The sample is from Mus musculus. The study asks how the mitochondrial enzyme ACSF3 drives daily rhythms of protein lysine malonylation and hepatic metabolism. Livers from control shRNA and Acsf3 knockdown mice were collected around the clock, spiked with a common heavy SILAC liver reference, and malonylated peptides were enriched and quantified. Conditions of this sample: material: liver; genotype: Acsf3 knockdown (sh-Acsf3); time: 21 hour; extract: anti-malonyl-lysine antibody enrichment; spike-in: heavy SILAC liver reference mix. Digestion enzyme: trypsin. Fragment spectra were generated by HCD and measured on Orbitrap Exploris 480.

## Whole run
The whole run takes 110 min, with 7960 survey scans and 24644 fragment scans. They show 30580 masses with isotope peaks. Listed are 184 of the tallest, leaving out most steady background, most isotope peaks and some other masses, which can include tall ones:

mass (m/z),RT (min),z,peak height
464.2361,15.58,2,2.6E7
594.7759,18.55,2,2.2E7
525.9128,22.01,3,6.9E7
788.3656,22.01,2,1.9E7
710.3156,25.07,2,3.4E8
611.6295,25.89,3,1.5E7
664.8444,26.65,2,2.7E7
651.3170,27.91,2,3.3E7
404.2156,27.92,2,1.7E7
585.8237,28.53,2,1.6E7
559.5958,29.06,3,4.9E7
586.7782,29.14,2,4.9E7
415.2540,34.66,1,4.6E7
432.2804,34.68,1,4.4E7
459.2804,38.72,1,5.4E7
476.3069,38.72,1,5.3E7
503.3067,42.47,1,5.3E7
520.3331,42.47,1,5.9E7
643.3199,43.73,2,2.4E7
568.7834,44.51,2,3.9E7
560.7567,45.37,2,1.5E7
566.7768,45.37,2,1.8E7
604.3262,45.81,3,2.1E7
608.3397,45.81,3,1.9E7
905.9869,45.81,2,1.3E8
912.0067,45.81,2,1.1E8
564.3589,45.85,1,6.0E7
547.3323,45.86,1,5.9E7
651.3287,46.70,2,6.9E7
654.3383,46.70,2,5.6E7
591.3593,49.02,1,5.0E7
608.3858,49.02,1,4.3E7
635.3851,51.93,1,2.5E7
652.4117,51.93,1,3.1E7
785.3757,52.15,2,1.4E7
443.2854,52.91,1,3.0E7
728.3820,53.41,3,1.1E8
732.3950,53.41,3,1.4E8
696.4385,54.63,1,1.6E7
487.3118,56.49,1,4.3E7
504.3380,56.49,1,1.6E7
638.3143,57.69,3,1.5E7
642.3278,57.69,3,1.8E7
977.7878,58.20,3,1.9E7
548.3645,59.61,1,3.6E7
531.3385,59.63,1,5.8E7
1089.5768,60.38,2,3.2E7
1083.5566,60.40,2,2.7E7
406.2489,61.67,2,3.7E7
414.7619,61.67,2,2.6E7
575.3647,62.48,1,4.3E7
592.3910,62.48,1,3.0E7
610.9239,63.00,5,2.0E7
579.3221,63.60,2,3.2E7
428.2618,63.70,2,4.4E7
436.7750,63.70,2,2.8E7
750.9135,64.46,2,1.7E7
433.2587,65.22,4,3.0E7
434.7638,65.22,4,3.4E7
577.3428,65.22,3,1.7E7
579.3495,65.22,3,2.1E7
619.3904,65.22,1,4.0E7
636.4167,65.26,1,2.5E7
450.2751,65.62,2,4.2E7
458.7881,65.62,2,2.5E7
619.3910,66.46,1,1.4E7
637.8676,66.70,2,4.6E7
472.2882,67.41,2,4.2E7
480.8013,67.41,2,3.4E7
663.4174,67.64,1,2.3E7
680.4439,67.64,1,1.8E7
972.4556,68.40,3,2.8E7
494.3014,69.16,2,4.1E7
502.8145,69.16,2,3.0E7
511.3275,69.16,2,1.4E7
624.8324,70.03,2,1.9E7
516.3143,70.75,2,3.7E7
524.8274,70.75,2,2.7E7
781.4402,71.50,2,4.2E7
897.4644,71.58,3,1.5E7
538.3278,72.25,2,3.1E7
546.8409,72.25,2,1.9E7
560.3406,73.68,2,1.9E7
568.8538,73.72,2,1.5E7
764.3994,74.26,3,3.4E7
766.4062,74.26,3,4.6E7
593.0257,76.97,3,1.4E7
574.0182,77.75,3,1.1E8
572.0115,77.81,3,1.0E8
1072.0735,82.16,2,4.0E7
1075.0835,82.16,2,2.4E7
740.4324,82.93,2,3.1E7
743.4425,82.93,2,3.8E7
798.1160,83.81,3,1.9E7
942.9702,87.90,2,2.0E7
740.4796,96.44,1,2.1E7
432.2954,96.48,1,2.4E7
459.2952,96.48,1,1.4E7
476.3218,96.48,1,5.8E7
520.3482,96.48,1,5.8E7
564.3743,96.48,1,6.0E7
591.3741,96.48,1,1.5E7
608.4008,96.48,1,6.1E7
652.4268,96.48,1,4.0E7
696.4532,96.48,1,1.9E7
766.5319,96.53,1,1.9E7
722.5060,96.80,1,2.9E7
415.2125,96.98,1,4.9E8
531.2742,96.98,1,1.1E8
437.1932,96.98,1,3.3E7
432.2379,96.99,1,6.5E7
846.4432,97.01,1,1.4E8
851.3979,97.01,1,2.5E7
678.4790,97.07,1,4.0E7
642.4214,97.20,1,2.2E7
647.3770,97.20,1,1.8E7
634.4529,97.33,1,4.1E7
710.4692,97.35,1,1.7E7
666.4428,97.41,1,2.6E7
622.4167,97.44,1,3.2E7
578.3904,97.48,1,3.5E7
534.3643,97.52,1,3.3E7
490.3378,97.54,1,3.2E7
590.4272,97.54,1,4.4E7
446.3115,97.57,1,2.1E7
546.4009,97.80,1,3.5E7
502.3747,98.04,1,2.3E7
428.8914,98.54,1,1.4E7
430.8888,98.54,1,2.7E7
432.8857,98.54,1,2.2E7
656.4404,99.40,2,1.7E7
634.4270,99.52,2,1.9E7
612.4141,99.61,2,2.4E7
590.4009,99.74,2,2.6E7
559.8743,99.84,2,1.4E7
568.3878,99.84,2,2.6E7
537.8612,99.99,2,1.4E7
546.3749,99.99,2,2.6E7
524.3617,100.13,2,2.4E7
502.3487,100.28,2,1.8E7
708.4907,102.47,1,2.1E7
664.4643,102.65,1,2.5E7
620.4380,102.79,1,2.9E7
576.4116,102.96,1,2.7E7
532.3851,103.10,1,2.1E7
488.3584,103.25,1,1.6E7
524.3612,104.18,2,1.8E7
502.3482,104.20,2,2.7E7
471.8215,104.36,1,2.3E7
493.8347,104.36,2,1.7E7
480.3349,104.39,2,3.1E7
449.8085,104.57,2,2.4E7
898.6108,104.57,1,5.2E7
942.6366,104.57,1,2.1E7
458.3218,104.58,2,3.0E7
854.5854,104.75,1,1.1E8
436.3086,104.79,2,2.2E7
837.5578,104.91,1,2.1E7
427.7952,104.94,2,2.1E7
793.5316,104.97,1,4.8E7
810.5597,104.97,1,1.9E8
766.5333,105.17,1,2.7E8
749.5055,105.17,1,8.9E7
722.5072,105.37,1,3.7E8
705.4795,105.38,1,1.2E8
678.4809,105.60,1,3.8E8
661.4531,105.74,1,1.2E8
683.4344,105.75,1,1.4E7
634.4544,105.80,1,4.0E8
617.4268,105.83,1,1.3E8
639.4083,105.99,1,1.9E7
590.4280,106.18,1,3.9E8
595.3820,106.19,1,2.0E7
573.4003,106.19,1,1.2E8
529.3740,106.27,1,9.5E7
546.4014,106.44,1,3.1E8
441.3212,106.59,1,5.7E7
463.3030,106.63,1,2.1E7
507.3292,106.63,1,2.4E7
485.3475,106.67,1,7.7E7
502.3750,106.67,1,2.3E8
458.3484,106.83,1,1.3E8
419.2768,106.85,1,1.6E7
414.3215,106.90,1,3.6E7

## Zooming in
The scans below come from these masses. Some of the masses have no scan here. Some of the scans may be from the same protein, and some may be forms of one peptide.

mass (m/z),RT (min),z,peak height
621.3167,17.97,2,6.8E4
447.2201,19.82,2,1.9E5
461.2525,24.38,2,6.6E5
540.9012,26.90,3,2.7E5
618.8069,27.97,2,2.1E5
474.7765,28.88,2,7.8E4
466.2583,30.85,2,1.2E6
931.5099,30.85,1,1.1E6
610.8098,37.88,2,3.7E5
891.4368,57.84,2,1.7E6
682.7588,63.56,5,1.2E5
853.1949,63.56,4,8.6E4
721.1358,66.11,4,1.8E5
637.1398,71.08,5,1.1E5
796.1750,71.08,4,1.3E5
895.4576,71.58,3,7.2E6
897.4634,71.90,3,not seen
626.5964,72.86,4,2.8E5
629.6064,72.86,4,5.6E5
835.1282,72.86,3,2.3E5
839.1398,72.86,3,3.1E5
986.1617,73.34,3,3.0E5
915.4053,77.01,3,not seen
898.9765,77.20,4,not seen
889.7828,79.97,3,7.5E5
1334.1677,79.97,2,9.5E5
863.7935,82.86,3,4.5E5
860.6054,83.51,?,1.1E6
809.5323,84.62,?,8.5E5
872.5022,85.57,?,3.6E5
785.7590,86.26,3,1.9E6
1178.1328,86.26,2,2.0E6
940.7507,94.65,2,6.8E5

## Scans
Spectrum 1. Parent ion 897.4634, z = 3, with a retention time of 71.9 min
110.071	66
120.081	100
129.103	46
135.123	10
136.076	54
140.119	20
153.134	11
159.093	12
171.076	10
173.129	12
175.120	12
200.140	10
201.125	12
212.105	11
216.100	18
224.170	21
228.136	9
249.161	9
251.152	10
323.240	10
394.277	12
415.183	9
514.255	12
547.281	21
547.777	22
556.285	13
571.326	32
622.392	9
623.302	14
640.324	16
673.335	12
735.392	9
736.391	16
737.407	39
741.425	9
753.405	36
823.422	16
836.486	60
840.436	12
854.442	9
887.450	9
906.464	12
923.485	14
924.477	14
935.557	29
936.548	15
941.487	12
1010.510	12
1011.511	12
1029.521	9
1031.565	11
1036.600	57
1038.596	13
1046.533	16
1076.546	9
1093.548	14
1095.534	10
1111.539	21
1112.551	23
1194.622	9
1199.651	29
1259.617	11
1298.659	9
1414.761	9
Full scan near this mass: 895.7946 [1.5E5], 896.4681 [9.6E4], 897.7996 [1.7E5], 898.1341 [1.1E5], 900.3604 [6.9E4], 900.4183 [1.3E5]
Fragment matches:
153.134  y1 +K[Label:13C(6)]
224.170  y2 +A
323.240  y3 +V
394.277  y4 +A
622.392  y6 +DI
737.407  y7 +D
836.486  y8 +V
935.557  y9 +V
1036.600  y10 +T
1199.651  y11 +Y
1414.761  y13 +SQ
640.324  b5
753.405  b6 +I
840.436  b7 +S
941.487  b8 +T
135.123  y1-H2O
623.302  b5-NH3
735.392  b6-H2O
736.391  b6-NH3
823.422  b7-NH3
923.485  b8-H2O
1010.510  b9-H2O
1111.539  b10-H2O
1112.551  b10-NH3
556.285  b10-H2O(2+)
1259.617  b11-NH3
673.335  b12-H2O(2+)
173.129  int(IS-CO)
201.125  int(IS)
216.100  int(SQ)
251.152  int(IH)
415.183  int(DDIA)
110.071  Imm-H
120.081  Imm-F
136.076  Imm-Y
1011.511  b9-H2O+i
Best match: QIHNFISTSTFSQYTVVDDIAVAK[Label:13C(6)] - confident, 99%
Source protein: Alcohol dehydrogenase 1 (Adh1, P00329)

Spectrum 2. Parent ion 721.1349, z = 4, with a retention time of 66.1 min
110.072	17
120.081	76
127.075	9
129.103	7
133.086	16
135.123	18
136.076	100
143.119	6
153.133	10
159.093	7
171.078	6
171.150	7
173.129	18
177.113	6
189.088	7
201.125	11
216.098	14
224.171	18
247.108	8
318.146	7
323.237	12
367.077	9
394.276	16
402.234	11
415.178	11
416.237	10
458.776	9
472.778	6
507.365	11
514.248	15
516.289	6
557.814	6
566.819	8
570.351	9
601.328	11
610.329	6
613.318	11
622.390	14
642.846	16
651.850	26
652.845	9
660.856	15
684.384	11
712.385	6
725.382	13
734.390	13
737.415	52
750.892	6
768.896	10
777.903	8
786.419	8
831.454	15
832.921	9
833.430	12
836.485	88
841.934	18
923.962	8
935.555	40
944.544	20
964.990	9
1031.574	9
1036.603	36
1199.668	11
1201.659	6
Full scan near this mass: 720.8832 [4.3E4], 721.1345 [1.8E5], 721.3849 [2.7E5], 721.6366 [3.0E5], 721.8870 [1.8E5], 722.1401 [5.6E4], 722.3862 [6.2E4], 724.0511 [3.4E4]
Compared with scan 1, the neutral mass is about 191.14 Da heavier. The peaks in common include scan 1's y3, y4, y6, y7, y8, y9, y10 and y11. Moved by the same mass: that scan's b5 to 831.454 (b7 here), b6 to 944.544 (b8 here), b7 to 1031.574 (b9 here).
Fragment matches:
153.133  y1 +K[Label:13C(6)]
224.171  y2 +A
323.237  y3 +V
394.276  y4 +A
507.365  y5 +I
622.390  y6 +D
737.415  y7 +D
836.485  y8 +V
935.555  y9 +V
1036.603  y10 +T
1199.668  y11 +Y
570.351  b5
684.384  b6 +N
831.454  b7 +F
416.237  b7(2+)
944.544  b8 +I
472.778  b8(2+)
1031.574  b9 +S
516.289  b9(2+)
566.819  b10(2+) +T
610.329  b11(2+) +S
660.856  b12(2+) +T
734.390  b13(2+) +F
777.903  b14(2+) +S
841.934  b15(2+) +Q
135.123  y1-H2O
557.814  b10-H2O(2+)
1201.659  b11-H2O
601.328  b11-H2O(2+)
651.850  b12-H2O(2+)
725.382  b13-H2O(2+)
768.896  b14-H2O(2+)
832.921  b15-H2O(2+)
833.430  b15-NH3(2+)
964.990  b17-H2O(2+)
171.078  int(ST-H2O)
173.129  int(IS-CO)
189.088  int(ST)
201.125  int(IS)
216.098  int(SQ)
110.072  Imm-H
120.081  Imm-F
136.076  Imm-Y
Best match: GK[Label:13C(6)]QIHNFISTSTFSQYTVVDDIAVAK[Label:13C(6)] - confident, 99%
Source protein: Alcohol dehydrogenase 1 (Adh1, P00329)

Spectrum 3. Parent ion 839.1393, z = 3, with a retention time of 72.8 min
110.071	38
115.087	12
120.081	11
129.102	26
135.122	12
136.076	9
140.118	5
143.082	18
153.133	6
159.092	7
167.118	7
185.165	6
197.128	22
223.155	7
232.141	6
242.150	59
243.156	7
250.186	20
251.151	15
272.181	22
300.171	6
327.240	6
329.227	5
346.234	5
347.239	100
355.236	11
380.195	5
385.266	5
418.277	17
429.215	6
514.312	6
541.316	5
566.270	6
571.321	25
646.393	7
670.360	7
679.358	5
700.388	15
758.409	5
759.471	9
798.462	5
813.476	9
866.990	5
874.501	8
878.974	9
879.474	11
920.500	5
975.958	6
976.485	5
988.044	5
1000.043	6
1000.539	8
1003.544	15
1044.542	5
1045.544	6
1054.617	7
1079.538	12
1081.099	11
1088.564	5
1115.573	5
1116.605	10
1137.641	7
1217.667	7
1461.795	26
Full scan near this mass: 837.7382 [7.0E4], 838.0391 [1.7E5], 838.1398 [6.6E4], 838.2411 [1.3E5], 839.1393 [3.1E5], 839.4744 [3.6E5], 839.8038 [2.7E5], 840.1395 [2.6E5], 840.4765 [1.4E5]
Fragment matches:
153.133  y1 +K[Label:13C(6)]
250.186  y2 +P
347.239  y3 +P
418.277  y4 +A
646.393  y6 +EV
759.471  y7 +I
874.501  y8 +D
1003.544  y9 +E
1217.667  y11 +TI
1461.795  y13 +PF
798.462  y14(2+) +K[Label:13C(6)]
866.990  y15(2+) +H
988.044  y17(2+) +EL
1081.099  y18(2+) +W
1137.641  y19(2+) +L
143.082  b2 +AA
242.150  b3 +V
355.236  b4 +L
541.316  b5 +W
670.360  b6 +E
920.500  b8 +LH
1054.617  b9 +K[Label:13C(6)]
700.388  b12(2+) +PFT
878.974  b15(2+) +IED
1000.043  b17(2+) +IE
135.122  y1-H2O
329.227  y3-H2O
115.087  a2
327.240  a4
223.155  int(LH-CO)
251.151  int(LH)
272.181  int(HK[Label:13C(6)])
300.171  int(LW)
380.195  int(ELH)
385.266  int(LHK[Label:13C(6)])
429.215  int(LWE)
514.312  int(ELHK[Label:13C(6)])
566.270  int(WELH)
110.071  Imm-H
120.081  Imm-F
159.092  Imm-W
243.156  b3+i
879.474  b15(2+)+i
1000.539  b17(2+)+i
Best match: AAVLWELHK[Label:13C(6)]PFTIEDIEVAPPK[Label:13C(6)] - confident, 99%
Source protein: Alcohol dehydrogenase 1 (Adh1, P00329)

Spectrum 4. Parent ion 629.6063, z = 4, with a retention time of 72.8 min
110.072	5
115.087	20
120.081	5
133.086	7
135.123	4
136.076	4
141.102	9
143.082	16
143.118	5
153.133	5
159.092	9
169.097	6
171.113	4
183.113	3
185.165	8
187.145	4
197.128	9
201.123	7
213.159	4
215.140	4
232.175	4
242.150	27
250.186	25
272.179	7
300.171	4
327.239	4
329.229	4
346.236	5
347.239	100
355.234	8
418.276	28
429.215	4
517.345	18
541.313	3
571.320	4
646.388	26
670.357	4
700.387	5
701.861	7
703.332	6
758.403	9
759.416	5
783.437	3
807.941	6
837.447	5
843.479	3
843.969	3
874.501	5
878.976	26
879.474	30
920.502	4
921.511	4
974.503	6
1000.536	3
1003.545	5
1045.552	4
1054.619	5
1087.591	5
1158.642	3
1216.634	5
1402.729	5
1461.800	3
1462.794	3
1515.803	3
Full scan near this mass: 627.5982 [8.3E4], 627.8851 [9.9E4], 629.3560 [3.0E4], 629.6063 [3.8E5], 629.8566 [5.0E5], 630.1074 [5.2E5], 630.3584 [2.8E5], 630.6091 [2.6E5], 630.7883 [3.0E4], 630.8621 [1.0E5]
Same neutral mass as scan 3, in a different charge state and at about the same time. The peaks in common include that scan's y1, y2, y3, y4, y6, y8, y9 and y13.
Fragment matches:
153.133  y1 +K[Label:13C(6)]
250.186  y2 +P
347.239  y3 +P
418.276  y4 +A
517.345  y5 +V
646.388  y6 +E
874.501  y8 +DI
1003.545  y9 +E
1461.800  y13
143.082  b2 +AA
242.150  b3 +V
355.234  b4 +L
541.313  b5 +W
670.357  b6 +E
783.437  b7 +L
920.502  b8 +H
1054.619  b9 +K[Label:13C(6)]
878.976  b15(2+)
135.123  y1-H2O
232.175  y2-H2O
329.229  y3-H2O
115.087  a2
327.239  a4
141.102  int(AP-CO)
143.118  int(AV-CO)
169.097  int(AP)
171.113  int(AV)
185.165  int(VL-CO)
187.145  int(TI-CO)
197.128  int(TI-H2O)
213.159  int(VL)
215.140  int(TI)
272.179  int(LW-CO)
300.171  int(LW)
429.215  int(LWE)
703.332  int(PFTIED)
110.072  Imm-H
120.081  Imm-F
159.092  Imm-W
879.474  b15(2+)+i
921.511  b8+i
1462.794  y13+i
Best match: AAVLWELHK[Label:13C(6)]PFTIEDIEVAPPK[Label:13C(6)] - confident, 99%
Source protein: Alcohol dehydrogenase 1 (Adh1, P00329)

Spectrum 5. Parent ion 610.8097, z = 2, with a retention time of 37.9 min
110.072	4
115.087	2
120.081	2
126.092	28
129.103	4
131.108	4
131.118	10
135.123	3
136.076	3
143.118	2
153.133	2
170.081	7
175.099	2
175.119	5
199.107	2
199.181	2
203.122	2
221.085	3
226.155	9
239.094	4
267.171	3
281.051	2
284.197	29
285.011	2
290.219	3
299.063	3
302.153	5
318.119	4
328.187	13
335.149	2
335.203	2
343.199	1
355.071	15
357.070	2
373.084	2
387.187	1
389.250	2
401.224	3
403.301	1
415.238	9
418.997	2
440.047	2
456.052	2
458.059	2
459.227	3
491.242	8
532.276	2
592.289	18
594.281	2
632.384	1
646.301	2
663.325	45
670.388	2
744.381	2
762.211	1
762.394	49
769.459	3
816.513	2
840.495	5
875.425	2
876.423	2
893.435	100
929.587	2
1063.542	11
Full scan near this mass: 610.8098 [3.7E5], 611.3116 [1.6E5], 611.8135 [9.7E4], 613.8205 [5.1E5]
Fragment matches:
175.119  y1 +R
335.149  y2 +C[Carbamidomethyl]
491.242  y4 +GV
592.289  y5 +T
663.325  y6 +A
762.394  y7 +V
893.435  y8 +M
328.187  b2 +IK[Malonyl]
459.227  b3 +M
646.301  y6-NH3
744.381  y7-H2O
875.425  y8-H2O
302.153  int(MVA)
876.423  y8-H2O+i
Best match: IK[Malonyl]MVATGVC[Carbamidomethyl]R - confident, 99%
Source protein: Alcohol dehydrogenase 1 (Adh1, P00329)

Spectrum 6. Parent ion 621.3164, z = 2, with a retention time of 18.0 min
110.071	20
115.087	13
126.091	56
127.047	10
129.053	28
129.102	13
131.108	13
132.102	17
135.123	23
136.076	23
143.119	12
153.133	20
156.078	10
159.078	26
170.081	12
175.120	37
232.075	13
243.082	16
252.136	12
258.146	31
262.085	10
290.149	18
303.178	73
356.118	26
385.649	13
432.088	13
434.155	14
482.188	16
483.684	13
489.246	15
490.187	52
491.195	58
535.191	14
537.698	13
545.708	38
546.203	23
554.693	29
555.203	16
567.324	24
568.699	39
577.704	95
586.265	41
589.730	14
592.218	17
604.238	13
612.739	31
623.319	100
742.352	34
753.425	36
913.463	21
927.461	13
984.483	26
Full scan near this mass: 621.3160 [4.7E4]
Fragment matches:
153.133  y1 +K[Label:13C(6)]
567.324  y5
753.425  y7 +SV
913.463  y8 +C[Carbamidomethyl]
159.078  b2 +TG
258.146  b3 +V
135.123  y1-H2O
Best match: TGVAC[Carbamidomethyl]SVSQAQK[Label:13C(6)] - fairly confident, 90%
Source protein: Large ribosomal subunit protein uL6 (Rpl9, P51410)

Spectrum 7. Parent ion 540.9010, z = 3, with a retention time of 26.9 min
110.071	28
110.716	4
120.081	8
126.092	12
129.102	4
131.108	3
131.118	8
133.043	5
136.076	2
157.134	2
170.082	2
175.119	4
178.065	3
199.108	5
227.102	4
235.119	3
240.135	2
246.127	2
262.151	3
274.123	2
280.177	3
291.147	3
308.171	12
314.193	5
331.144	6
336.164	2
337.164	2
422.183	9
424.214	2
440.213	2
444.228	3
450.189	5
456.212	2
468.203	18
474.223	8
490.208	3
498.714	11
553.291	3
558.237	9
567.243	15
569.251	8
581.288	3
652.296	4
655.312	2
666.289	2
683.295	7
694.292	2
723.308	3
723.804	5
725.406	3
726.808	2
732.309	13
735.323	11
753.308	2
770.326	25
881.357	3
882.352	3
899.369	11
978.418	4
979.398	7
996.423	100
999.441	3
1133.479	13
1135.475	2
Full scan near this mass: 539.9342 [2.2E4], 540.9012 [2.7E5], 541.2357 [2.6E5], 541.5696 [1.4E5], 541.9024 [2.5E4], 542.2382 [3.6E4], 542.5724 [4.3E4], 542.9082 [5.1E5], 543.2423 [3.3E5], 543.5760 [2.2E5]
Fragment matches:
175.119  y1 +R
262.151  y2 +S
422.183  y3 +C[Carbamidomethyl]
569.251  y4 +F
683.295  y5 +N
770.326  y6 +S
899.369  y7 +E
450.189  y7(2+)
996.423  y8 +P
498.714  y8(2+)
1133.479  y9 +H
567.243  y9(2+)
274.123  b2 +IC[Carbamidomethyl]
881.357  y7-H2O
978.418  y8-H2O
979.398  y8-NH3
558.237  y9-H2O(2+)
246.127  a2
199.108  int(PE-CO)
227.102  int(PE)
235.119  int(HP)
110.071  Imm-H
120.081  Imm-F
133.043  Imm-C(cam)
Best match: IC[Carbamidomethyl]K[Malonyl]HPESNFC[Carbamidomethyl]SR - confident, 99%
Source protein: Alcohol dehydrogenase 1 (Adh1, P00329)

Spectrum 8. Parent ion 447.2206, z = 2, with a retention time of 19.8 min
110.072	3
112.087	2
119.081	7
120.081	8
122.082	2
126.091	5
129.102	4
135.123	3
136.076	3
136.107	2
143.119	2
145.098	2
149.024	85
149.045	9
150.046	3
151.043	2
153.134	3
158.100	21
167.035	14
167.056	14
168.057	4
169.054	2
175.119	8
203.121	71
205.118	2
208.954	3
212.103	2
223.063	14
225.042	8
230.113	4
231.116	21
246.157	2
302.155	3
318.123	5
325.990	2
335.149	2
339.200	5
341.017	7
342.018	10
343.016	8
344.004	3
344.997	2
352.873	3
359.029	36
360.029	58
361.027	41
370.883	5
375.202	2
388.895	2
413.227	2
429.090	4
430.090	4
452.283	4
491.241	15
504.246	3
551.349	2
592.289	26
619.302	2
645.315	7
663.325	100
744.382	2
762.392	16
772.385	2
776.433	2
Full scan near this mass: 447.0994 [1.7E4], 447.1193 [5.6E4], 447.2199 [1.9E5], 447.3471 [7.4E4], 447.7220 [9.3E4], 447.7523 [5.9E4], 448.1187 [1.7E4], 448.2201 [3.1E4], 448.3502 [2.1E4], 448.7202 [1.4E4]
Compared with scan 5, this peptide measures about 327.18 Da lighter. Shared peaks include that scan's y1, y2, y4, y5, y6 and y7.
Fragment matches:
175.119  y1 +R
335.149  y2 +C[Carbamidomethyl]
491.241  y4 +GV
592.289  y5 +T
663.325  y6 +A
762.392  y7 +V
231.116  b2 +MV
302.155  b3 +A
318.123  y2-NH3
645.315  y6-H2O
744.382  y7-H2O
203.121  a2
212.103  int(ATG-H2O)
230.113  int(ATG)
112.087  Imm-R-NH3
Best match: MVATGVC[Carbamidomethyl]R - confident, 99%
Source protein: Alcohol dehydrogenase 1 (Adh1, P00329)

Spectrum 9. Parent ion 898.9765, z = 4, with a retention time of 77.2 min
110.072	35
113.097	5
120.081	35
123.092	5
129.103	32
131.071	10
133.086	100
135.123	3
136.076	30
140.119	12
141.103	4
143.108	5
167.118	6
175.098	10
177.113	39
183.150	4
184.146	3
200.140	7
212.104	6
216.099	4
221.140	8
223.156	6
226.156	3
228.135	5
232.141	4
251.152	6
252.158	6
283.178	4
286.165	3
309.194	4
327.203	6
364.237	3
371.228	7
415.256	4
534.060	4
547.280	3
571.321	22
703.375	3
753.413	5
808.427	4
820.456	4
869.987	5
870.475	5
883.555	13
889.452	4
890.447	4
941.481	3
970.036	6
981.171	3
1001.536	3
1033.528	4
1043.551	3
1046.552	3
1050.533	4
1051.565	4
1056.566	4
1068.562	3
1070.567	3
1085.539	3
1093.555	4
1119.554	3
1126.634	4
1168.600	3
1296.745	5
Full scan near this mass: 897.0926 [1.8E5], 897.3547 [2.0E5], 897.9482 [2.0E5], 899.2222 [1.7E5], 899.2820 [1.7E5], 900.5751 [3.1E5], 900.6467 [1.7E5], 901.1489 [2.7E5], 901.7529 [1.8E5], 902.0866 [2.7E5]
Fragment matches:
808.427  y8
1126.634  y11 +AK[Label:13C(6)]I
1296.745  y13 +AV
820.456  y16(2+) +DDI
869.987  y17(2+) +V
970.036  y19(2+) +TV
1051.565  y20(2+) +Y
753.413  b6
941.481  b8 +ST
135.123  y1-H2O
216.099  int(GAS)
110.072  Imm-H
120.081  Imm-F
136.076  Imm-Y
Best match: QIHNFISTSTFSQYTVVDDIAVAK[Label:13C(6)]IDGASPLDK[Label:13C(6)] - tentative, 55%; none of these - tentative, 45%
Source protein: Alcohol dehydrogenase 1 (Adh1, P00329), if the peptide is right

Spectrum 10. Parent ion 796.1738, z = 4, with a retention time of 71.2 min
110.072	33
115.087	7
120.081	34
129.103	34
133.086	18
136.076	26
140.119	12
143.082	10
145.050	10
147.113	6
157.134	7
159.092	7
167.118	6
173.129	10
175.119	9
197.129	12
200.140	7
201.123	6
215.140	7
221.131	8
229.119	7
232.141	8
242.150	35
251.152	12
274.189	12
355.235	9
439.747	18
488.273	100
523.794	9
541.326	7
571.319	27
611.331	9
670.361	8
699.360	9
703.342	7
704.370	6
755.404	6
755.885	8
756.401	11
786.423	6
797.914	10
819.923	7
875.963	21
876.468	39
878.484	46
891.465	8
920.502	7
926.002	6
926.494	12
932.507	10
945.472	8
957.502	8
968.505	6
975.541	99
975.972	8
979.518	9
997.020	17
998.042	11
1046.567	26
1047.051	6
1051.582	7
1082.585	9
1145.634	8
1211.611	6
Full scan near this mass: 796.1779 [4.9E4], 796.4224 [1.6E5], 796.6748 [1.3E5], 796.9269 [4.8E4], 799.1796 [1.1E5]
Compared with scan 4, this peptide measures about 666.27 Da heavier. The peaks in common include that scan's b2, b3, b4, b6 and b8.
Fragment matches:
175.119  y1 +R
274.189  y2 +V
611.331  y5 +AHE
945.472  y16(2+)
143.082  b2 +AA
242.150  b3 +V
355.235  b4 +L
670.361  b6 +WE
920.502  b8 +LH
1145.634  b10 +KP
875.963  b15(2+)
932.507  b16(2+) +I
997.020  b17(2+) +E
1046.567  b18(2+) +V
786.423  b21(3+) +APP
115.087  a2
110.072  Imm-H
120.081  Imm-F
159.092  Imm-W
876.468  b15(2+)+i
Best match: AAVLWELHKPFTIEDIEVAPPK[Malonyl]AHEVR - confident, 99%
Source protein: Alcohol dehydrogenase 1 (Adh1, P00329)

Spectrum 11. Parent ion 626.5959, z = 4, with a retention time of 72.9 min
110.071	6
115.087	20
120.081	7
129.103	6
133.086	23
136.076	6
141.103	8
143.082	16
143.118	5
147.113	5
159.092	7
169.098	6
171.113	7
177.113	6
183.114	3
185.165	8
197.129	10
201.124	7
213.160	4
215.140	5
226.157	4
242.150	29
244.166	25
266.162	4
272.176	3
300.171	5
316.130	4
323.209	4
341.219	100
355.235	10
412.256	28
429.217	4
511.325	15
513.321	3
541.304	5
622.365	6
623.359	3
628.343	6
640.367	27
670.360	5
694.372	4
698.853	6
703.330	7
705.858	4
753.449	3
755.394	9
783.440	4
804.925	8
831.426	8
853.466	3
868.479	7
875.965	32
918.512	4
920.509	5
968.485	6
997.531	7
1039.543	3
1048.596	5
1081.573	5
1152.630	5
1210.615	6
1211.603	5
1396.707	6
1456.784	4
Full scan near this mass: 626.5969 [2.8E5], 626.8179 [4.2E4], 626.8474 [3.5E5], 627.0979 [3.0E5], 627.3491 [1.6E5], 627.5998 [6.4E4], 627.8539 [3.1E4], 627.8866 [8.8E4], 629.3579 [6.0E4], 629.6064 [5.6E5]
Against scan 3, this peptide measures about 12.04 Da lighter. Recurring here: that scan's b2, b3, b4, b6 and b8.
Fragment matches:
147.113  y1 +K
244.166  y2 +P
341.219  y3 +P
171.113  y3(2+)
412.256  y4 +A
511.325  y5 +V
640.367  y6 +E
753.449  y7 +I
868.479  y8 +D
997.531  y9 +E
143.082  b2 +AA
242.150  b3 +V
355.235  b4 +L
670.360  b6 +WE
783.440  b7 +L
920.509  b8 +H
1048.596  b9 +K
875.965  b15(2+)
129.103  y1-H2O
226.157  y2-H2O
323.209  y3-H2O
115.087  a2
141.103  int(AP-CO)
169.098  int(AP)
185.165  int(VL-CO)
197.129  int(TI-H2O)
213.160  int(VL)
215.140  int(TI)
266.162  int(HK)
272.176  int(LW-CO)
300.171  int(LW)
316.130  int(WE)
429.217  int(LWE)
703.330  int(PFTIED)
110.071  Imm-H
120.081  Imm-F
159.092  Imm-W
Best match: AAVLWELHKPFTIEDIEVAPPK - confident, 99%
Source protein: Alcohol dehydrogenase 1 (Adh1, P00329)

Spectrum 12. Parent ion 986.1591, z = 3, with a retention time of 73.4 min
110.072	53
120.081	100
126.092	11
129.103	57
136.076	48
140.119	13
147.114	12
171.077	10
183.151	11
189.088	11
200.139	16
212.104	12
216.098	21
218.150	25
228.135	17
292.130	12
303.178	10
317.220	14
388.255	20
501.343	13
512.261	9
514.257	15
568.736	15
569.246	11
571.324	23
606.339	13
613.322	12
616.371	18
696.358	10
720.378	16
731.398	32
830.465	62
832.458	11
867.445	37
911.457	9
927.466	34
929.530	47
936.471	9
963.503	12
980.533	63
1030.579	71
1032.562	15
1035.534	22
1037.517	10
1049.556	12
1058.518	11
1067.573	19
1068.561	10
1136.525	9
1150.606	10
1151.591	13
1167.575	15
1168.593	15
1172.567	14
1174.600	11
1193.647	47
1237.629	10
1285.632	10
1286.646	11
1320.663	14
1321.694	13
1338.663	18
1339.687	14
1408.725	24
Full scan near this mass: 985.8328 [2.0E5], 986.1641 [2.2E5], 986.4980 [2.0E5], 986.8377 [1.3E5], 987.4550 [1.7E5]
Fragment matches:
147.114  y1 +K
218.150  y2 +A
317.220  y3 +V
388.255  y4 +A
501.343  y5 +I
616.371  y6 +D
731.398  y7 +D
830.465  y8 +V
929.530  y9 +V
1030.579  y10 +T
1193.647  y11 +Y
1321.694  y12 +Q
1408.725  y13 +S
129.103  y1-H2O
200.139  y2-H2O
696.358  y13-NH3(2+)
171.077  int(ST-H2O)
189.088  int(ST)
216.098  int(SQ)
292.130  int(QY)
110.072  Imm-H
120.081  Imm-F
136.076  Imm-Y
Best match: GK[Malonyl]QIHN[Deamidated]FISTSTFSQYTVVDDIAVAK - tentative, 55%; GK[Malonyl]Q[Deamidated]IHNFISTSTFSQYTVVDDIAVAK - doubtful, 25%; GK[Malonyl]QIHNFISTSTFSQYTVVDDIAVAK as its M+1 isotope - doubtful, 10%
A deamidated peptide is hard to tell from a heavier isotope of the unmodified one.
Source protein: Alcohol dehydrogenase 1 (Adh1, P00329)

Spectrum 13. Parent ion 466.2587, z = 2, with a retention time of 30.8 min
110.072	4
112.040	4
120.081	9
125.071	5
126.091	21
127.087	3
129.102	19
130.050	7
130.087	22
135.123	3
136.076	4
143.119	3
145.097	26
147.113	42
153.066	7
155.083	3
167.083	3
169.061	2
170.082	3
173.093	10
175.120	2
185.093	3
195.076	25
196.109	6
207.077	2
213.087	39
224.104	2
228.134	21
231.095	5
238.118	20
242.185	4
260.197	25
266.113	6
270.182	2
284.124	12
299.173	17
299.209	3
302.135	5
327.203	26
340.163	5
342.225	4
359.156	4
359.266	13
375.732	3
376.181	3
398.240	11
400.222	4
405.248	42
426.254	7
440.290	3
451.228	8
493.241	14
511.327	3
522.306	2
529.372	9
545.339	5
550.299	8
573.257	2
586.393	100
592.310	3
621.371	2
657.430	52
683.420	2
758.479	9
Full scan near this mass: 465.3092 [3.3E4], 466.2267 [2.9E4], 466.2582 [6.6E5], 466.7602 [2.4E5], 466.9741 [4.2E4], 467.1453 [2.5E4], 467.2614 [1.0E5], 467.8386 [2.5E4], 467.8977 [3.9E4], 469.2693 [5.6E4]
Fragment matches:
147.113  y1 +K
260.197  y2 +I
359.266  y3 +V
130.050  b1 +[Acetyl]-S
231.095  b2 +T
302.135  b3 +A
359.156  b4 +G
573.257  b5 +K[Malonyl]
129.102  y1-H2O
130.087  y1-NH3
242.185  y2-H2O
213.087  b2-H2O
284.124  b3-H2O
Best match: [Acetyl]-STAGK[Malonyl]VIK - confident, 99%
Source protein: Alcohol dehydrogenase 1 (Adh1, P00329)

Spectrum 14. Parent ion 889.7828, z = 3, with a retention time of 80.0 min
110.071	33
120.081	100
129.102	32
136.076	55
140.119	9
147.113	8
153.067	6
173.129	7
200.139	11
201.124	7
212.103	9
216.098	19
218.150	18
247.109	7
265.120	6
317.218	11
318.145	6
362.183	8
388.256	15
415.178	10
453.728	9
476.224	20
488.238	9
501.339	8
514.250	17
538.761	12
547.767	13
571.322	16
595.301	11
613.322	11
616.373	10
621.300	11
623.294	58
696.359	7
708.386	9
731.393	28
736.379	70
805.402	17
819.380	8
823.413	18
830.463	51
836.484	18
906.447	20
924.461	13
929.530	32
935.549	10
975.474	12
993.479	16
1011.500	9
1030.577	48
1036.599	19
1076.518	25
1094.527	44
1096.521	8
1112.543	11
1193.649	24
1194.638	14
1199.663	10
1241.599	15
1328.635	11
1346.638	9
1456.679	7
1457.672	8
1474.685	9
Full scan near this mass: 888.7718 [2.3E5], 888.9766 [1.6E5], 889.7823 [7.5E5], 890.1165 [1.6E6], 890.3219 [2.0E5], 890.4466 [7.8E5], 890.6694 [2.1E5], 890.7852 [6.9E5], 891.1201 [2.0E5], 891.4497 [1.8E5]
Fragment matches:
147.113  y1 +K
218.150  y2 +A
317.218  y3 +V
388.256  y4 +A
501.339  y5 +I
616.373  y6 +D
731.393  y7 +D
830.463  y8 +V
929.530  y9 +V
1030.577  y10 +T
1193.649  y11 +Y
362.183  b3 +[Gln->pyro-Glu]-QIH
476.224  b4 +N
623.294  b5 +F
736.379  b6 +I
823.413  b7 +S
924.461  b8 +T
1011.500  b9 +S
1112.543  b10 +T
1346.638  b12 +FS
1474.685  b13 +Q
819.380  b14(2+) +Y
129.102  y1-H2O
200.139  y2-H2O
201.124  y2-NH3
696.359  y13-NH3(2+)
805.402  b7-H2O
906.447  b8-H2O
453.728  b8-H2O(2+)
993.479  b9-H2O
1094.527  b10-H2O
547.767  b10-H2O(2+)
1241.599  b11-H2O
621.300  b11-H2O(2+)
1328.635  b12-H2O
1456.679  b13-H2O
1457.672  b13-NH3
595.301  a5
708.386  a6
216.098  int(SQ)
247.109  int(YT-H2O)
265.120  int(YT)
110.071  Imm-H
120.081  Imm-F
136.076  Imm-Y
Best match: [Gln->pyro-Glu]-QIHNFISTSTFSQYTVVDDIAVAK - confident, 99%
Source protein: Alcohol dehydrogenase 1 (Adh1, P00329)

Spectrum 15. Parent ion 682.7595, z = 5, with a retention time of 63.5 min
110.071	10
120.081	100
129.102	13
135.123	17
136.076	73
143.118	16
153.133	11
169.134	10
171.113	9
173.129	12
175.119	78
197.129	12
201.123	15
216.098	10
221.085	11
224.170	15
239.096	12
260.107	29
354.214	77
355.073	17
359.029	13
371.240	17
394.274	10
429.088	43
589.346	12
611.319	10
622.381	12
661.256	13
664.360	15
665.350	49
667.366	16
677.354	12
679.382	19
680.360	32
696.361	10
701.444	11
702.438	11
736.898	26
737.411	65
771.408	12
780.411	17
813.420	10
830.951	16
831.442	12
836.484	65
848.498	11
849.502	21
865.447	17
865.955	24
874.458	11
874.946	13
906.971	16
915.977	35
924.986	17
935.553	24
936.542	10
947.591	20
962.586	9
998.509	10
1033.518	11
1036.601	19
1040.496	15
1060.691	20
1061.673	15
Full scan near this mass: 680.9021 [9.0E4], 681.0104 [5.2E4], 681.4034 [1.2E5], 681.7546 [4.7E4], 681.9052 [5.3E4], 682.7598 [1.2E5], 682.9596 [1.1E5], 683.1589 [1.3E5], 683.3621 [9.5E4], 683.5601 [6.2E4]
Against scan 2, this peptide measures about 528.25 Da heavier. Shared peaks include scan 2's y1, y2, y4, y6, y7, y8, y9 and y10. Shifted by that mass, divided by the ion's charge: that scan's b7(2+) to 680.360 (b11(2+) here), b8(2+) to 736.898 (b12(2+) here), b9(2+) to 780.411 (b13(2+) here), b10(2+) to 830.951 (b14(2+) here), b11(2+) to 874.458 (b15(2+) here).
Fragment matches:
153.133  y1 +K[Label:13C(6)]
224.170  y2 +A
394.274  y4 +AV
622.381  y6 +DI
737.411  y7 +D
836.484  y8 +V
935.553  y9 +V
1036.601  y10 +T
664.360  y12(2+) +QY
680.360  b11(2+)
736.898  b12(2+) +I
780.411  b13(2+) +S
830.951  b14(2+) +T
874.458  b15(2+) +S
924.986  b16(2+) +T
998.509  b17(2+) +F
135.123  y1-H2O
771.408  b13-H2O(2+)
865.447  b15-H2O(2+)
865.955  b15-NH3(2+)
915.977  b16-H2O(2+)
1033.518  b18-NH3(2+)
143.118  int(AV-CO)
171.113  int(AV)
173.129  int(IS-CO)
201.123  int(IS)
216.098  int(SQ)
110.071  Imm-H
120.081  Imm-F
136.076  Imm-Y
Best match: FSC[Carbamidomethyl]K[Label:13C(6)]GK[Label:13C(6)]QIHNFISTSTFSQYTVVDDIAVAK[Label:13C(6)] - confident, 99%
Source protein: Alcohol dehydrogenase 1 (Adh1, P00329)

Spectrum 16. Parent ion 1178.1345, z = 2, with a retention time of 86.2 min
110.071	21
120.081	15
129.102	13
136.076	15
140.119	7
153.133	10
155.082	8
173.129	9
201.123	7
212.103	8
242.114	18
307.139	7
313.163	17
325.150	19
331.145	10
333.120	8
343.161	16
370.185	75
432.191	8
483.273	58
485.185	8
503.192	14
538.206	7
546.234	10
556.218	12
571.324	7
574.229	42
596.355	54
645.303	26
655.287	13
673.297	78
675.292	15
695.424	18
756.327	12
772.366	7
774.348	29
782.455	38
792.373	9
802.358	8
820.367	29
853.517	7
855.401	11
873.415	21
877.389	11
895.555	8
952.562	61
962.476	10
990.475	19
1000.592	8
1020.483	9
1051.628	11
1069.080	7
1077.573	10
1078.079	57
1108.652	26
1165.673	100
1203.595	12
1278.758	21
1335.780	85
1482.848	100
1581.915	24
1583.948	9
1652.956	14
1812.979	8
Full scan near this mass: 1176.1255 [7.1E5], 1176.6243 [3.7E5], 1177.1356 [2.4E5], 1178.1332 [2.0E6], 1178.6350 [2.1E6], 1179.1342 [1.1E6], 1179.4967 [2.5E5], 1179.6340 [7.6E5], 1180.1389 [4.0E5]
Fragment matches:
153.133  y1 +K[Label:13C(6)]
313.163  y2 +C[Carbamidomethyl]
370.185  y3 +G
483.273  y4 +I
596.355  y5 +I
695.424  y6 +V
782.455  y7 +S
952.562  y9 +GL
1051.628  y10 +V
1108.652  y11 +G
1165.673  y12 +G
1278.758  y13 +L
1335.780  y14 +G
1482.848  y15 +F
1581.915  y16 +V
1652.956  y17 +A
1812.979  y18 +C[Carbamidomethyl]
1078.079  y22(2+)
201.123  b2 +VT
774.348  b8
873.415  b9 +V
1020.483  b10 +F
855.401  b9-H2O
173.129  a2
155.082  int(PG)
242.114  int(PGS)
331.145  int(C[Carbamidomethyl]AV)
343.161  int(TPGS)
432.191  int(TC[Carbamidomethyl]AV)
503.192  int(PGSTC[Carbamidomethyl])
574.229  int(PGSTC[Carbamidomethyl]A)
120.081  Imm-F
Best match: VTPGSTC[Carbamidomethyl]AVFGLGGVGLSVIIGC[Carbamidomethyl]K[Label:13C(6)] - confident, 99%
Source protein: Alcohol dehydrogenase 1 (Adh1, P00329)

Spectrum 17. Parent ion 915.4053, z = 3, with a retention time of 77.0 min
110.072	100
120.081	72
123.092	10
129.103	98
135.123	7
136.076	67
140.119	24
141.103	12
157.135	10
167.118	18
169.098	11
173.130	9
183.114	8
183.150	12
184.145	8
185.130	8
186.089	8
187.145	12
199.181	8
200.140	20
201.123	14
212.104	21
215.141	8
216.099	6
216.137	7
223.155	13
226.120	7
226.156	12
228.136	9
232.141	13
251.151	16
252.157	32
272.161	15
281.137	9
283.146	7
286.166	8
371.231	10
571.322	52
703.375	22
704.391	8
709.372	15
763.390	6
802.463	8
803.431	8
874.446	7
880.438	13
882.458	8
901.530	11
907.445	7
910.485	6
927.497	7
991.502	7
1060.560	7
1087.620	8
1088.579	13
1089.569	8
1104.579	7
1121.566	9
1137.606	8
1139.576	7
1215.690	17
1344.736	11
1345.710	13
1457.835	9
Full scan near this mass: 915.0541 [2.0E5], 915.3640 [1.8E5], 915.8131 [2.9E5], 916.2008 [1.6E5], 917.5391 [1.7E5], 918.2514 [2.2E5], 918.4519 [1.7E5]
Fragment matches: nothing assigned
Best match: not identified

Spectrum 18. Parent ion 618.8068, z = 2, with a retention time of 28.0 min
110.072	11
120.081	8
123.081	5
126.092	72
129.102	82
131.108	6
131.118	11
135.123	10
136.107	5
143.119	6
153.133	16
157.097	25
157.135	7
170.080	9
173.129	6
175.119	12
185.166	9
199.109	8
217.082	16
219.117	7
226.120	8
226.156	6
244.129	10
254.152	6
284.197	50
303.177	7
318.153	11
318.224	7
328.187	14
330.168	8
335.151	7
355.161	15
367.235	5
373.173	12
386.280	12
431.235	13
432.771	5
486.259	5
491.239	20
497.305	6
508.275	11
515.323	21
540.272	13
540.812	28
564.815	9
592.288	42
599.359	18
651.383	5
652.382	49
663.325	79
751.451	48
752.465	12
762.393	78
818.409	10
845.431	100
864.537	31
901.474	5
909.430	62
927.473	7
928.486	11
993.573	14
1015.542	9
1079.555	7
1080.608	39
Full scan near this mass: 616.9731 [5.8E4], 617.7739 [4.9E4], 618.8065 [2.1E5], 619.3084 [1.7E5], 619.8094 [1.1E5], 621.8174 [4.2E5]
Against scan 5, this peptide measures about 15.99 Da heavier. The peaks in common include scan 5's b2, y1, y2, y4, y5, y6 and y7. Shifted by that mass: that scan's y8 to 909.430.
Fragment matches:
175.119  y1 +R
335.151  y2 +C[Carbamidomethyl]
491.239  y4 +GV
592.288  y5 +T
663.325  y6 +A
762.393  y7 +V
909.430  y8 +M[Oxidation]
328.187  b2 +IK[Malonyl]
845.431  y8-CH4SO
Best match: IK[Malonyl]M[Oxidation]VATGVC[Carbamidomethyl]R - confident, 99%
Source protein: Alcohol dehydrogenase 1 (Adh1, P00329)

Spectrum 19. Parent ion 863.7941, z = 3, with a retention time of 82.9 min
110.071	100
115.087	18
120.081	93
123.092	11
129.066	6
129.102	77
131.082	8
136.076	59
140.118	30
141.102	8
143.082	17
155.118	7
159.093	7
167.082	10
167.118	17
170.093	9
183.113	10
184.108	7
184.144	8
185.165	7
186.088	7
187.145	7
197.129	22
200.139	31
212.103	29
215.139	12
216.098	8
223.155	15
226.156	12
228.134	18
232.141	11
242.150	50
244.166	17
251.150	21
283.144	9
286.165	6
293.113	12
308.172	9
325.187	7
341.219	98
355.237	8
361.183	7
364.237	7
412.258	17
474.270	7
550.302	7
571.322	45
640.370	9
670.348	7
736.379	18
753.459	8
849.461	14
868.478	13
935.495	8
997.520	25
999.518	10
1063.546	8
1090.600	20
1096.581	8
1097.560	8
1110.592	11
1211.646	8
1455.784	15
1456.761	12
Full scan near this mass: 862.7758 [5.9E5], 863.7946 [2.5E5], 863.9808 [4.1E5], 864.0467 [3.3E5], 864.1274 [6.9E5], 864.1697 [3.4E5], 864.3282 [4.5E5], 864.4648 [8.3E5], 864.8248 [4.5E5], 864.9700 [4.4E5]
Against scan 11, this peptide measures about 86.01 Da heavier. The peaks in common include scan 11's b6, y2, y3, y4, y6, y7, y8 and y9.
Fragment matches:
244.166  y2 +PK
341.219  y3 +P
412.258  y4 +A
640.370  y6 +EV
753.459  y7 +I
868.478  y8 +D
997.520  y9 +E
1110.592  y10 +I
1211.646  y11 +T
1455.784  y13 +PF
143.082  b2 +AA
242.150  b3 +V
355.237  b4 +L
670.348  b6 +WE
129.102  y1-H2O
226.156  y2-H2O
115.087  a2
187.145  int(TI-CO)
197.129  int(TI-H2O)
215.139  int(TI)
223.155  int(LH-CO)
251.150  int(LH)
110.071  Imm-H
120.081  Imm-F
159.093  Imm-W
Best match: AAVLWELHK[Malonyl]PFTIEDIEVAPPK - confident, 99%
Source protein: Alcohol dehydrogenase 1 (Adh1, P00329)

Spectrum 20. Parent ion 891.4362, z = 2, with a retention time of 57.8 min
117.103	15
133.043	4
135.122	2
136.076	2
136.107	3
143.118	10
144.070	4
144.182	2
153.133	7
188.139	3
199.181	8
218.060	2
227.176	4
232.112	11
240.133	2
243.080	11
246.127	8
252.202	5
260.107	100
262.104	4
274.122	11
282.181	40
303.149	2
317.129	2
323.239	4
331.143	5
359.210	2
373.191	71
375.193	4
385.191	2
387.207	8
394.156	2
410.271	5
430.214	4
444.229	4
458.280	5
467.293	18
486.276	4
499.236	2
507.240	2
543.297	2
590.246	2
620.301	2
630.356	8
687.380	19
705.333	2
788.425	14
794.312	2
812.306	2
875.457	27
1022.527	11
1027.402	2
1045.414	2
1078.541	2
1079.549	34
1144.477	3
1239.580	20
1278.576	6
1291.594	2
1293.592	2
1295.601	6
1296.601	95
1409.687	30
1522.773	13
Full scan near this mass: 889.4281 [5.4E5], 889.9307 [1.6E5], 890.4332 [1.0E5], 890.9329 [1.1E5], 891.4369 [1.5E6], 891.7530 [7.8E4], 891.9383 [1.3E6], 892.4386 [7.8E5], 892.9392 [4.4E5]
Fragment matches:
153.133  y1 +K[Label:13C(6)]
252.202  y2 +V
323.239  y3 +A
410.271  y4 +S
467.293  y5 +G
630.356  y6 +Y
687.380  y7 +G
788.425  y8 +T
875.457  y9 +S
1022.527  y10 +F
1079.549  y11 +G
1239.580  y12 +C[Carbamidomethyl]
1296.601  y13 +G
1409.687  y14 +I
1522.773  y15 +L
260.107  b2 +VC[Carbamidomethyl]
373.191  b3 +L
486.276  b4 +I
543.297  b5 +G
135.122  y1-H2O
136.107  y1-NH3
232.112  a2
458.280  a4
199.181  int(LI-CO)
218.060  int(GC[Carbamidomethyl])
227.176  int(LI)
246.127  int(C[Carbamidomethyl]L-CO)
274.122  int(C[Carbamidomethyl]L)
331.143  int(IGC[Carbamidomethyl])
387.207  int(C[Carbamidomethyl]LI)
444.229  int(C[Carbamidomethyl]LIG)
133.043  Imm-C(cam)
136.076  Imm-Y
Best match: VC[Carbamidomethyl]LIGC[Carbamidomethyl]GFSTGYGSAVK[Label:13C(6)] - confident, 99%
Source protein: Alcohol dehydrogenase 1 (Adh1, P00329)

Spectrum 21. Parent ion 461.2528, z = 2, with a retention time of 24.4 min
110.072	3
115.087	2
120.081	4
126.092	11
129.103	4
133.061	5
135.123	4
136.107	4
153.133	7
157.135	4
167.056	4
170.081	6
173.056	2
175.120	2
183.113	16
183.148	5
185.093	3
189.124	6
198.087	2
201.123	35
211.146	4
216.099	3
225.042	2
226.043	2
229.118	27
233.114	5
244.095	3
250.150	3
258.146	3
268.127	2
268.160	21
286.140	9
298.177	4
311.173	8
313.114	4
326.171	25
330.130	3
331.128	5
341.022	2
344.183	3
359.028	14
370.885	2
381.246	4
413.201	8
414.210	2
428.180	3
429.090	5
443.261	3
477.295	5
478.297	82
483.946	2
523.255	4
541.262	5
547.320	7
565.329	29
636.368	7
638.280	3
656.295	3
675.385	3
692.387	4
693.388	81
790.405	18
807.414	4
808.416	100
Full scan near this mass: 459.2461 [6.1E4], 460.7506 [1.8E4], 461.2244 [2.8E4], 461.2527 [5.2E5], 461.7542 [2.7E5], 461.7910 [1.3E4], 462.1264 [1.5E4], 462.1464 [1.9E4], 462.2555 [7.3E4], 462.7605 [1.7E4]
Fragment matches:
153.133  y1 +K[Label:13C(6)]
268.160  y2 +D
381.246  y3 +L
478.297  y4 +P
565.329  y5 +S
636.368  y6 +A
693.388  y7 +G
808.416  y8 +D
229.118  b2 +ID
286.140  b3 +G
541.262  b6 +ASP
135.123  y1-H2O
136.107  y1-NH3
250.150  y2-H2O
547.320  y5-H2O
790.405  y8-H2O
268.127  b3-H2O
523.255  b6-H2O
201.123  a2
258.146  a3
173.056  int(DG)
183.148  int(PL-CO)
185.093  int(SP)
198.087  int(GAS-H2O)
211.146  int(PL)
216.099  int(GAS)
244.095  int(DGA)
298.177  int(SPL)
326.171  int(PLD)
331.128  int(DGAS)
413.201  int(SPLD)
Best match: IDGASPLDK[Label:13C(6)] - confident, 99%
Source protein: Alcohol dehydrogenase 1 (Adh1, P00329)

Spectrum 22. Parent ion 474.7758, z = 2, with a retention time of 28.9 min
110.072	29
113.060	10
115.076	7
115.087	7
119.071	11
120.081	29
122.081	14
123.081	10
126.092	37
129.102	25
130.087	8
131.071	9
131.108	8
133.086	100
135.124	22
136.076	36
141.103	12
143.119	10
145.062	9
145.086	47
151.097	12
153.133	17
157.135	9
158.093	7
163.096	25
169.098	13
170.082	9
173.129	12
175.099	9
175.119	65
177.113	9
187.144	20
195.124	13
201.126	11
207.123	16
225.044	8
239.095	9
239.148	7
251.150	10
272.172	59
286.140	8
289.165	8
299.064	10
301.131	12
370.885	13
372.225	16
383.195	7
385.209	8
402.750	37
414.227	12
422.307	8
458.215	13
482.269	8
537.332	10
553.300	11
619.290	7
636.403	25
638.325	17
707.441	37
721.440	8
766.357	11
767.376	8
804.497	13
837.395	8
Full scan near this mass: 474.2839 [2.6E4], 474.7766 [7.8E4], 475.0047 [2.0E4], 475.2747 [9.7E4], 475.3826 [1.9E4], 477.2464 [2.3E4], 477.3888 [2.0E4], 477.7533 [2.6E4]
Fragment matches:
153.133  y1 +K[Label:13C(6)]
422.307  y4 +VAV
537.332  y5 +D
636.403  y6 +V
707.441  y7 +A
804.497  y8 +P
402.750  y8(2+)
145.062  b2 +GS
135.124  y1-H2O
Best match: GSPAVDVAVK[Label:13C(6)] - fairly confident, 90%
Source protein: Transthyretin (Ttr, P07309)

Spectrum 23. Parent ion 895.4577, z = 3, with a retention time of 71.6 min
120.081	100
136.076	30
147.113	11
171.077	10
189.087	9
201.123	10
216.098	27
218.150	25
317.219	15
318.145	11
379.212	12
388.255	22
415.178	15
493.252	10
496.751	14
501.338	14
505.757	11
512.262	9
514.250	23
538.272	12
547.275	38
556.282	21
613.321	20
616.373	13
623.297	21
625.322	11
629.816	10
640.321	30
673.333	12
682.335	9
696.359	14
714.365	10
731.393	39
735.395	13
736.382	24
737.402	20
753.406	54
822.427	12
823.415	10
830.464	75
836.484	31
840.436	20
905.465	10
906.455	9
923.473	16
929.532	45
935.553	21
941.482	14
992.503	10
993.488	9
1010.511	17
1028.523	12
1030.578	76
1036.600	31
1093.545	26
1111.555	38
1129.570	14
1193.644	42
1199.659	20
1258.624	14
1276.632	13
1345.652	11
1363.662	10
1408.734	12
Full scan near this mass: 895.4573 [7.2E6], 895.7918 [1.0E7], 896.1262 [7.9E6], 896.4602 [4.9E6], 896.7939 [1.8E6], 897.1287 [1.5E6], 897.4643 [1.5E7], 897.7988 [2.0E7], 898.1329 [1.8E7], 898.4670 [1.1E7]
Against scan 1, this peptide measures about 6.02 Da lighter. The peaks in common include scan 1's b5, b6, b7 and b8. Shifted by that mass: that scan's y1 to 147.113, y2 to 218.150, y3 to 317.219, y4 to 388.255, y6 to 616.373.
Fragment matches:
147.113  y1 +K
218.150  y2 +A
317.219  y3 +V
388.255  y4 +A
501.338  y5 +I
616.373  y6 +D
731.393  y7 +D
830.464  y8 +V
929.532  y9 +V
1030.578  y10 +T
1193.644  y11 +Y
1408.734  y13 +SQ
379.212  b3 +QIH
493.252  b4 +N
640.321  b5 +F
753.406  b6 +I
840.436  b7 +S
941.482  b8 +T
1028.523  b9 +S
1129.570  b10 +T
1276.632  b11 +F
1363.662  b12 +S
682.335  b12(2+)
201.123  y2-NH3
714.365  y7-NH3
696.359  y13-NH3(2+)
623.297  b5-NH3
735.395  b6-H2O
736.382  b6-NH3
822.427  b7-H2O
823.415  b7-NH3
923.473  b8-H2O
1010.511  b9-H2O
505.757  b9-H2O(2+)
1111.555  b10-H2O
556.282  b10-H2O(2+)
1258.624  b11-H2O
629.816  b11-H2O(2+)
1345.652  b12-H2O
673.333  b12-H2O(2+)
171.077  int(ST-H2O)
189.087  int(ST)
216.098  int(SQ)
512.262  int(IHNF)
120.081  Imm-F
136.076  Imm-Y
Best match: QIHNFISTSTFSQYTVVDDIAVAK - confident, 99%
Source protein: Alcohol dehydrogenase 1 (Adh1, P00329)

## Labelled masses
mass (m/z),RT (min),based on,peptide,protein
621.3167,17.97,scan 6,TGVAC[Carbamidomethyl]SVSQAQK[Label:13C(6)],Rpl9
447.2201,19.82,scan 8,MVATGVC[Carbamidomethyl]R,Adh1
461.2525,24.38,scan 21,IDGASPLDK[Label:13C(6)],Adh1
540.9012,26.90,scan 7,IC[Carbamidomethyl]K[Malonyl]HPESNFC[Carbamidomethyl]SR,Adh1
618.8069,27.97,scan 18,IK[Malonyl]M[Oxidation]VATGVC[Carbamidomethyl]R,Adh1
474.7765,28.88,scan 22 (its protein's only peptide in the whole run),GSPAVDVAVK[Label:13C(6)],Ttr (rests on one peptide)
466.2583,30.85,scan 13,[Acetyl]-STAGK[Malonyl]VIK,Adh1
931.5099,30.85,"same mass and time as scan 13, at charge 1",[Acetyl]-STAGK[Malonyl]VIK,Adh1
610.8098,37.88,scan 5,IK[Malonyl]MVATGVC[Carbamidomethyl]R,Adh1
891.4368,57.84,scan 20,VC[Carbamidomethyl]LIGC[Carbamidomethyl]GFSTGYGSAVK[Label:13C(6)],Adh1
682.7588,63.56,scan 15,FSC[Carbamidomethyl]K[Label:13C(6)]GK[Label:13C(6)]QIHNFISTSTFSQYTVVDDIAVAK[Label:13C(6)],Adh1
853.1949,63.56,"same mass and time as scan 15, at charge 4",FSC[Carbamidomethyl]K[Label:13C(6)]GK[Label:13C(6)]QIHNFISTSTFSQYTVVDDIAVAK[Label:13C(6)],Adh1
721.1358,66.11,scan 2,GK[Label:13C(6)]QIHNFISTSTFSQYTVVDDIAVAK[Label:13C(6)],Adh1
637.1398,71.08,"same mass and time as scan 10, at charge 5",AAVLWELHKPFTIEDIEVAPPK[Malonyl]AHEVR,Adh1
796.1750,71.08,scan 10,AAVLWELHKPFTIEDIEVAPPK[Malonyl]AHEVR,Adh1
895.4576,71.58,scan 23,QIHNFISTSTFSQYTVVDDIAVAK,Adh1
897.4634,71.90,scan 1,QIHNFISTSTFSQYTVVDDIAVAK[Label:13C(6)],Adh1
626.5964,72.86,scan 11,AAVLWELHKPFTIEDIEVAPPK,Adh1
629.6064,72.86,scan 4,AAVLWELHK[Label:13C(6)]PFTIEDIEVAPPK[Label:13C(6)],Adh1
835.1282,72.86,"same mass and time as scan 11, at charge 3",AAVLWELHKPFTIEDIEVAPPK,Adh1
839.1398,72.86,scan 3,AAVLWELHK[Label:13C(6)]PFTIEDIEVAPPK[Label:13C(6)],Adh1
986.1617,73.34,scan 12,GK[Malonyl]QIHN[Deamidated]FISTSTFSQYTVVDDIAVAK (uncertain),Adh1
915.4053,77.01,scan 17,unlabelled,-
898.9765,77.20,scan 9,QIHNFISTSTFSQYTVVDDIAVAK[Label:13C(6)]IDGASPLDK[Label:13C(6)] (uncertain),"Adh1, if the peptide is right"
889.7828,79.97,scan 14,[Gln->pyro-Glu]-QIHNFISTSTFSQYTVVDDIAVAK,Adh1
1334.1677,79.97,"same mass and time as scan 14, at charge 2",[Gln->pyro-Glu]-QIHNFISTSTFSQYTVVDDIAVAK,Adh1
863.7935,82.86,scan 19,AAVLWELHK[Malonyl]PFTIEDIEVAPPK,Adh1
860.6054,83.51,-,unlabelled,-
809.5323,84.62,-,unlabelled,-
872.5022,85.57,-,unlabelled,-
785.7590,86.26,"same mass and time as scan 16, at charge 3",VTPGSTC[Carbamidomethyl]AVFGLGGVGLSVIIGC[Carbamidomethyl]K[Label:13C(6)],Adh1
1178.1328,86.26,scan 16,VTPGSTC[Carbamidomethyl]AVFGLGGVGLSVIIGC[Carbamidomethyl]K[Label:13C(6)],Adh1
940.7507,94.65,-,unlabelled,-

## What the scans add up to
- Scans 1, 2, 3, 4, 5, 7, 8, 10, 11, 12, 13, 14, 15, 16, 18, 19, 20, 21 and 23: 12 peptides of Alcohol dehydrogenase 1 (Adh1, P00329). These scans cover residues 2-9, 12-48, 103-114, 131-186 and 190-213 of its 375 residues. Scan 9 may belong here too.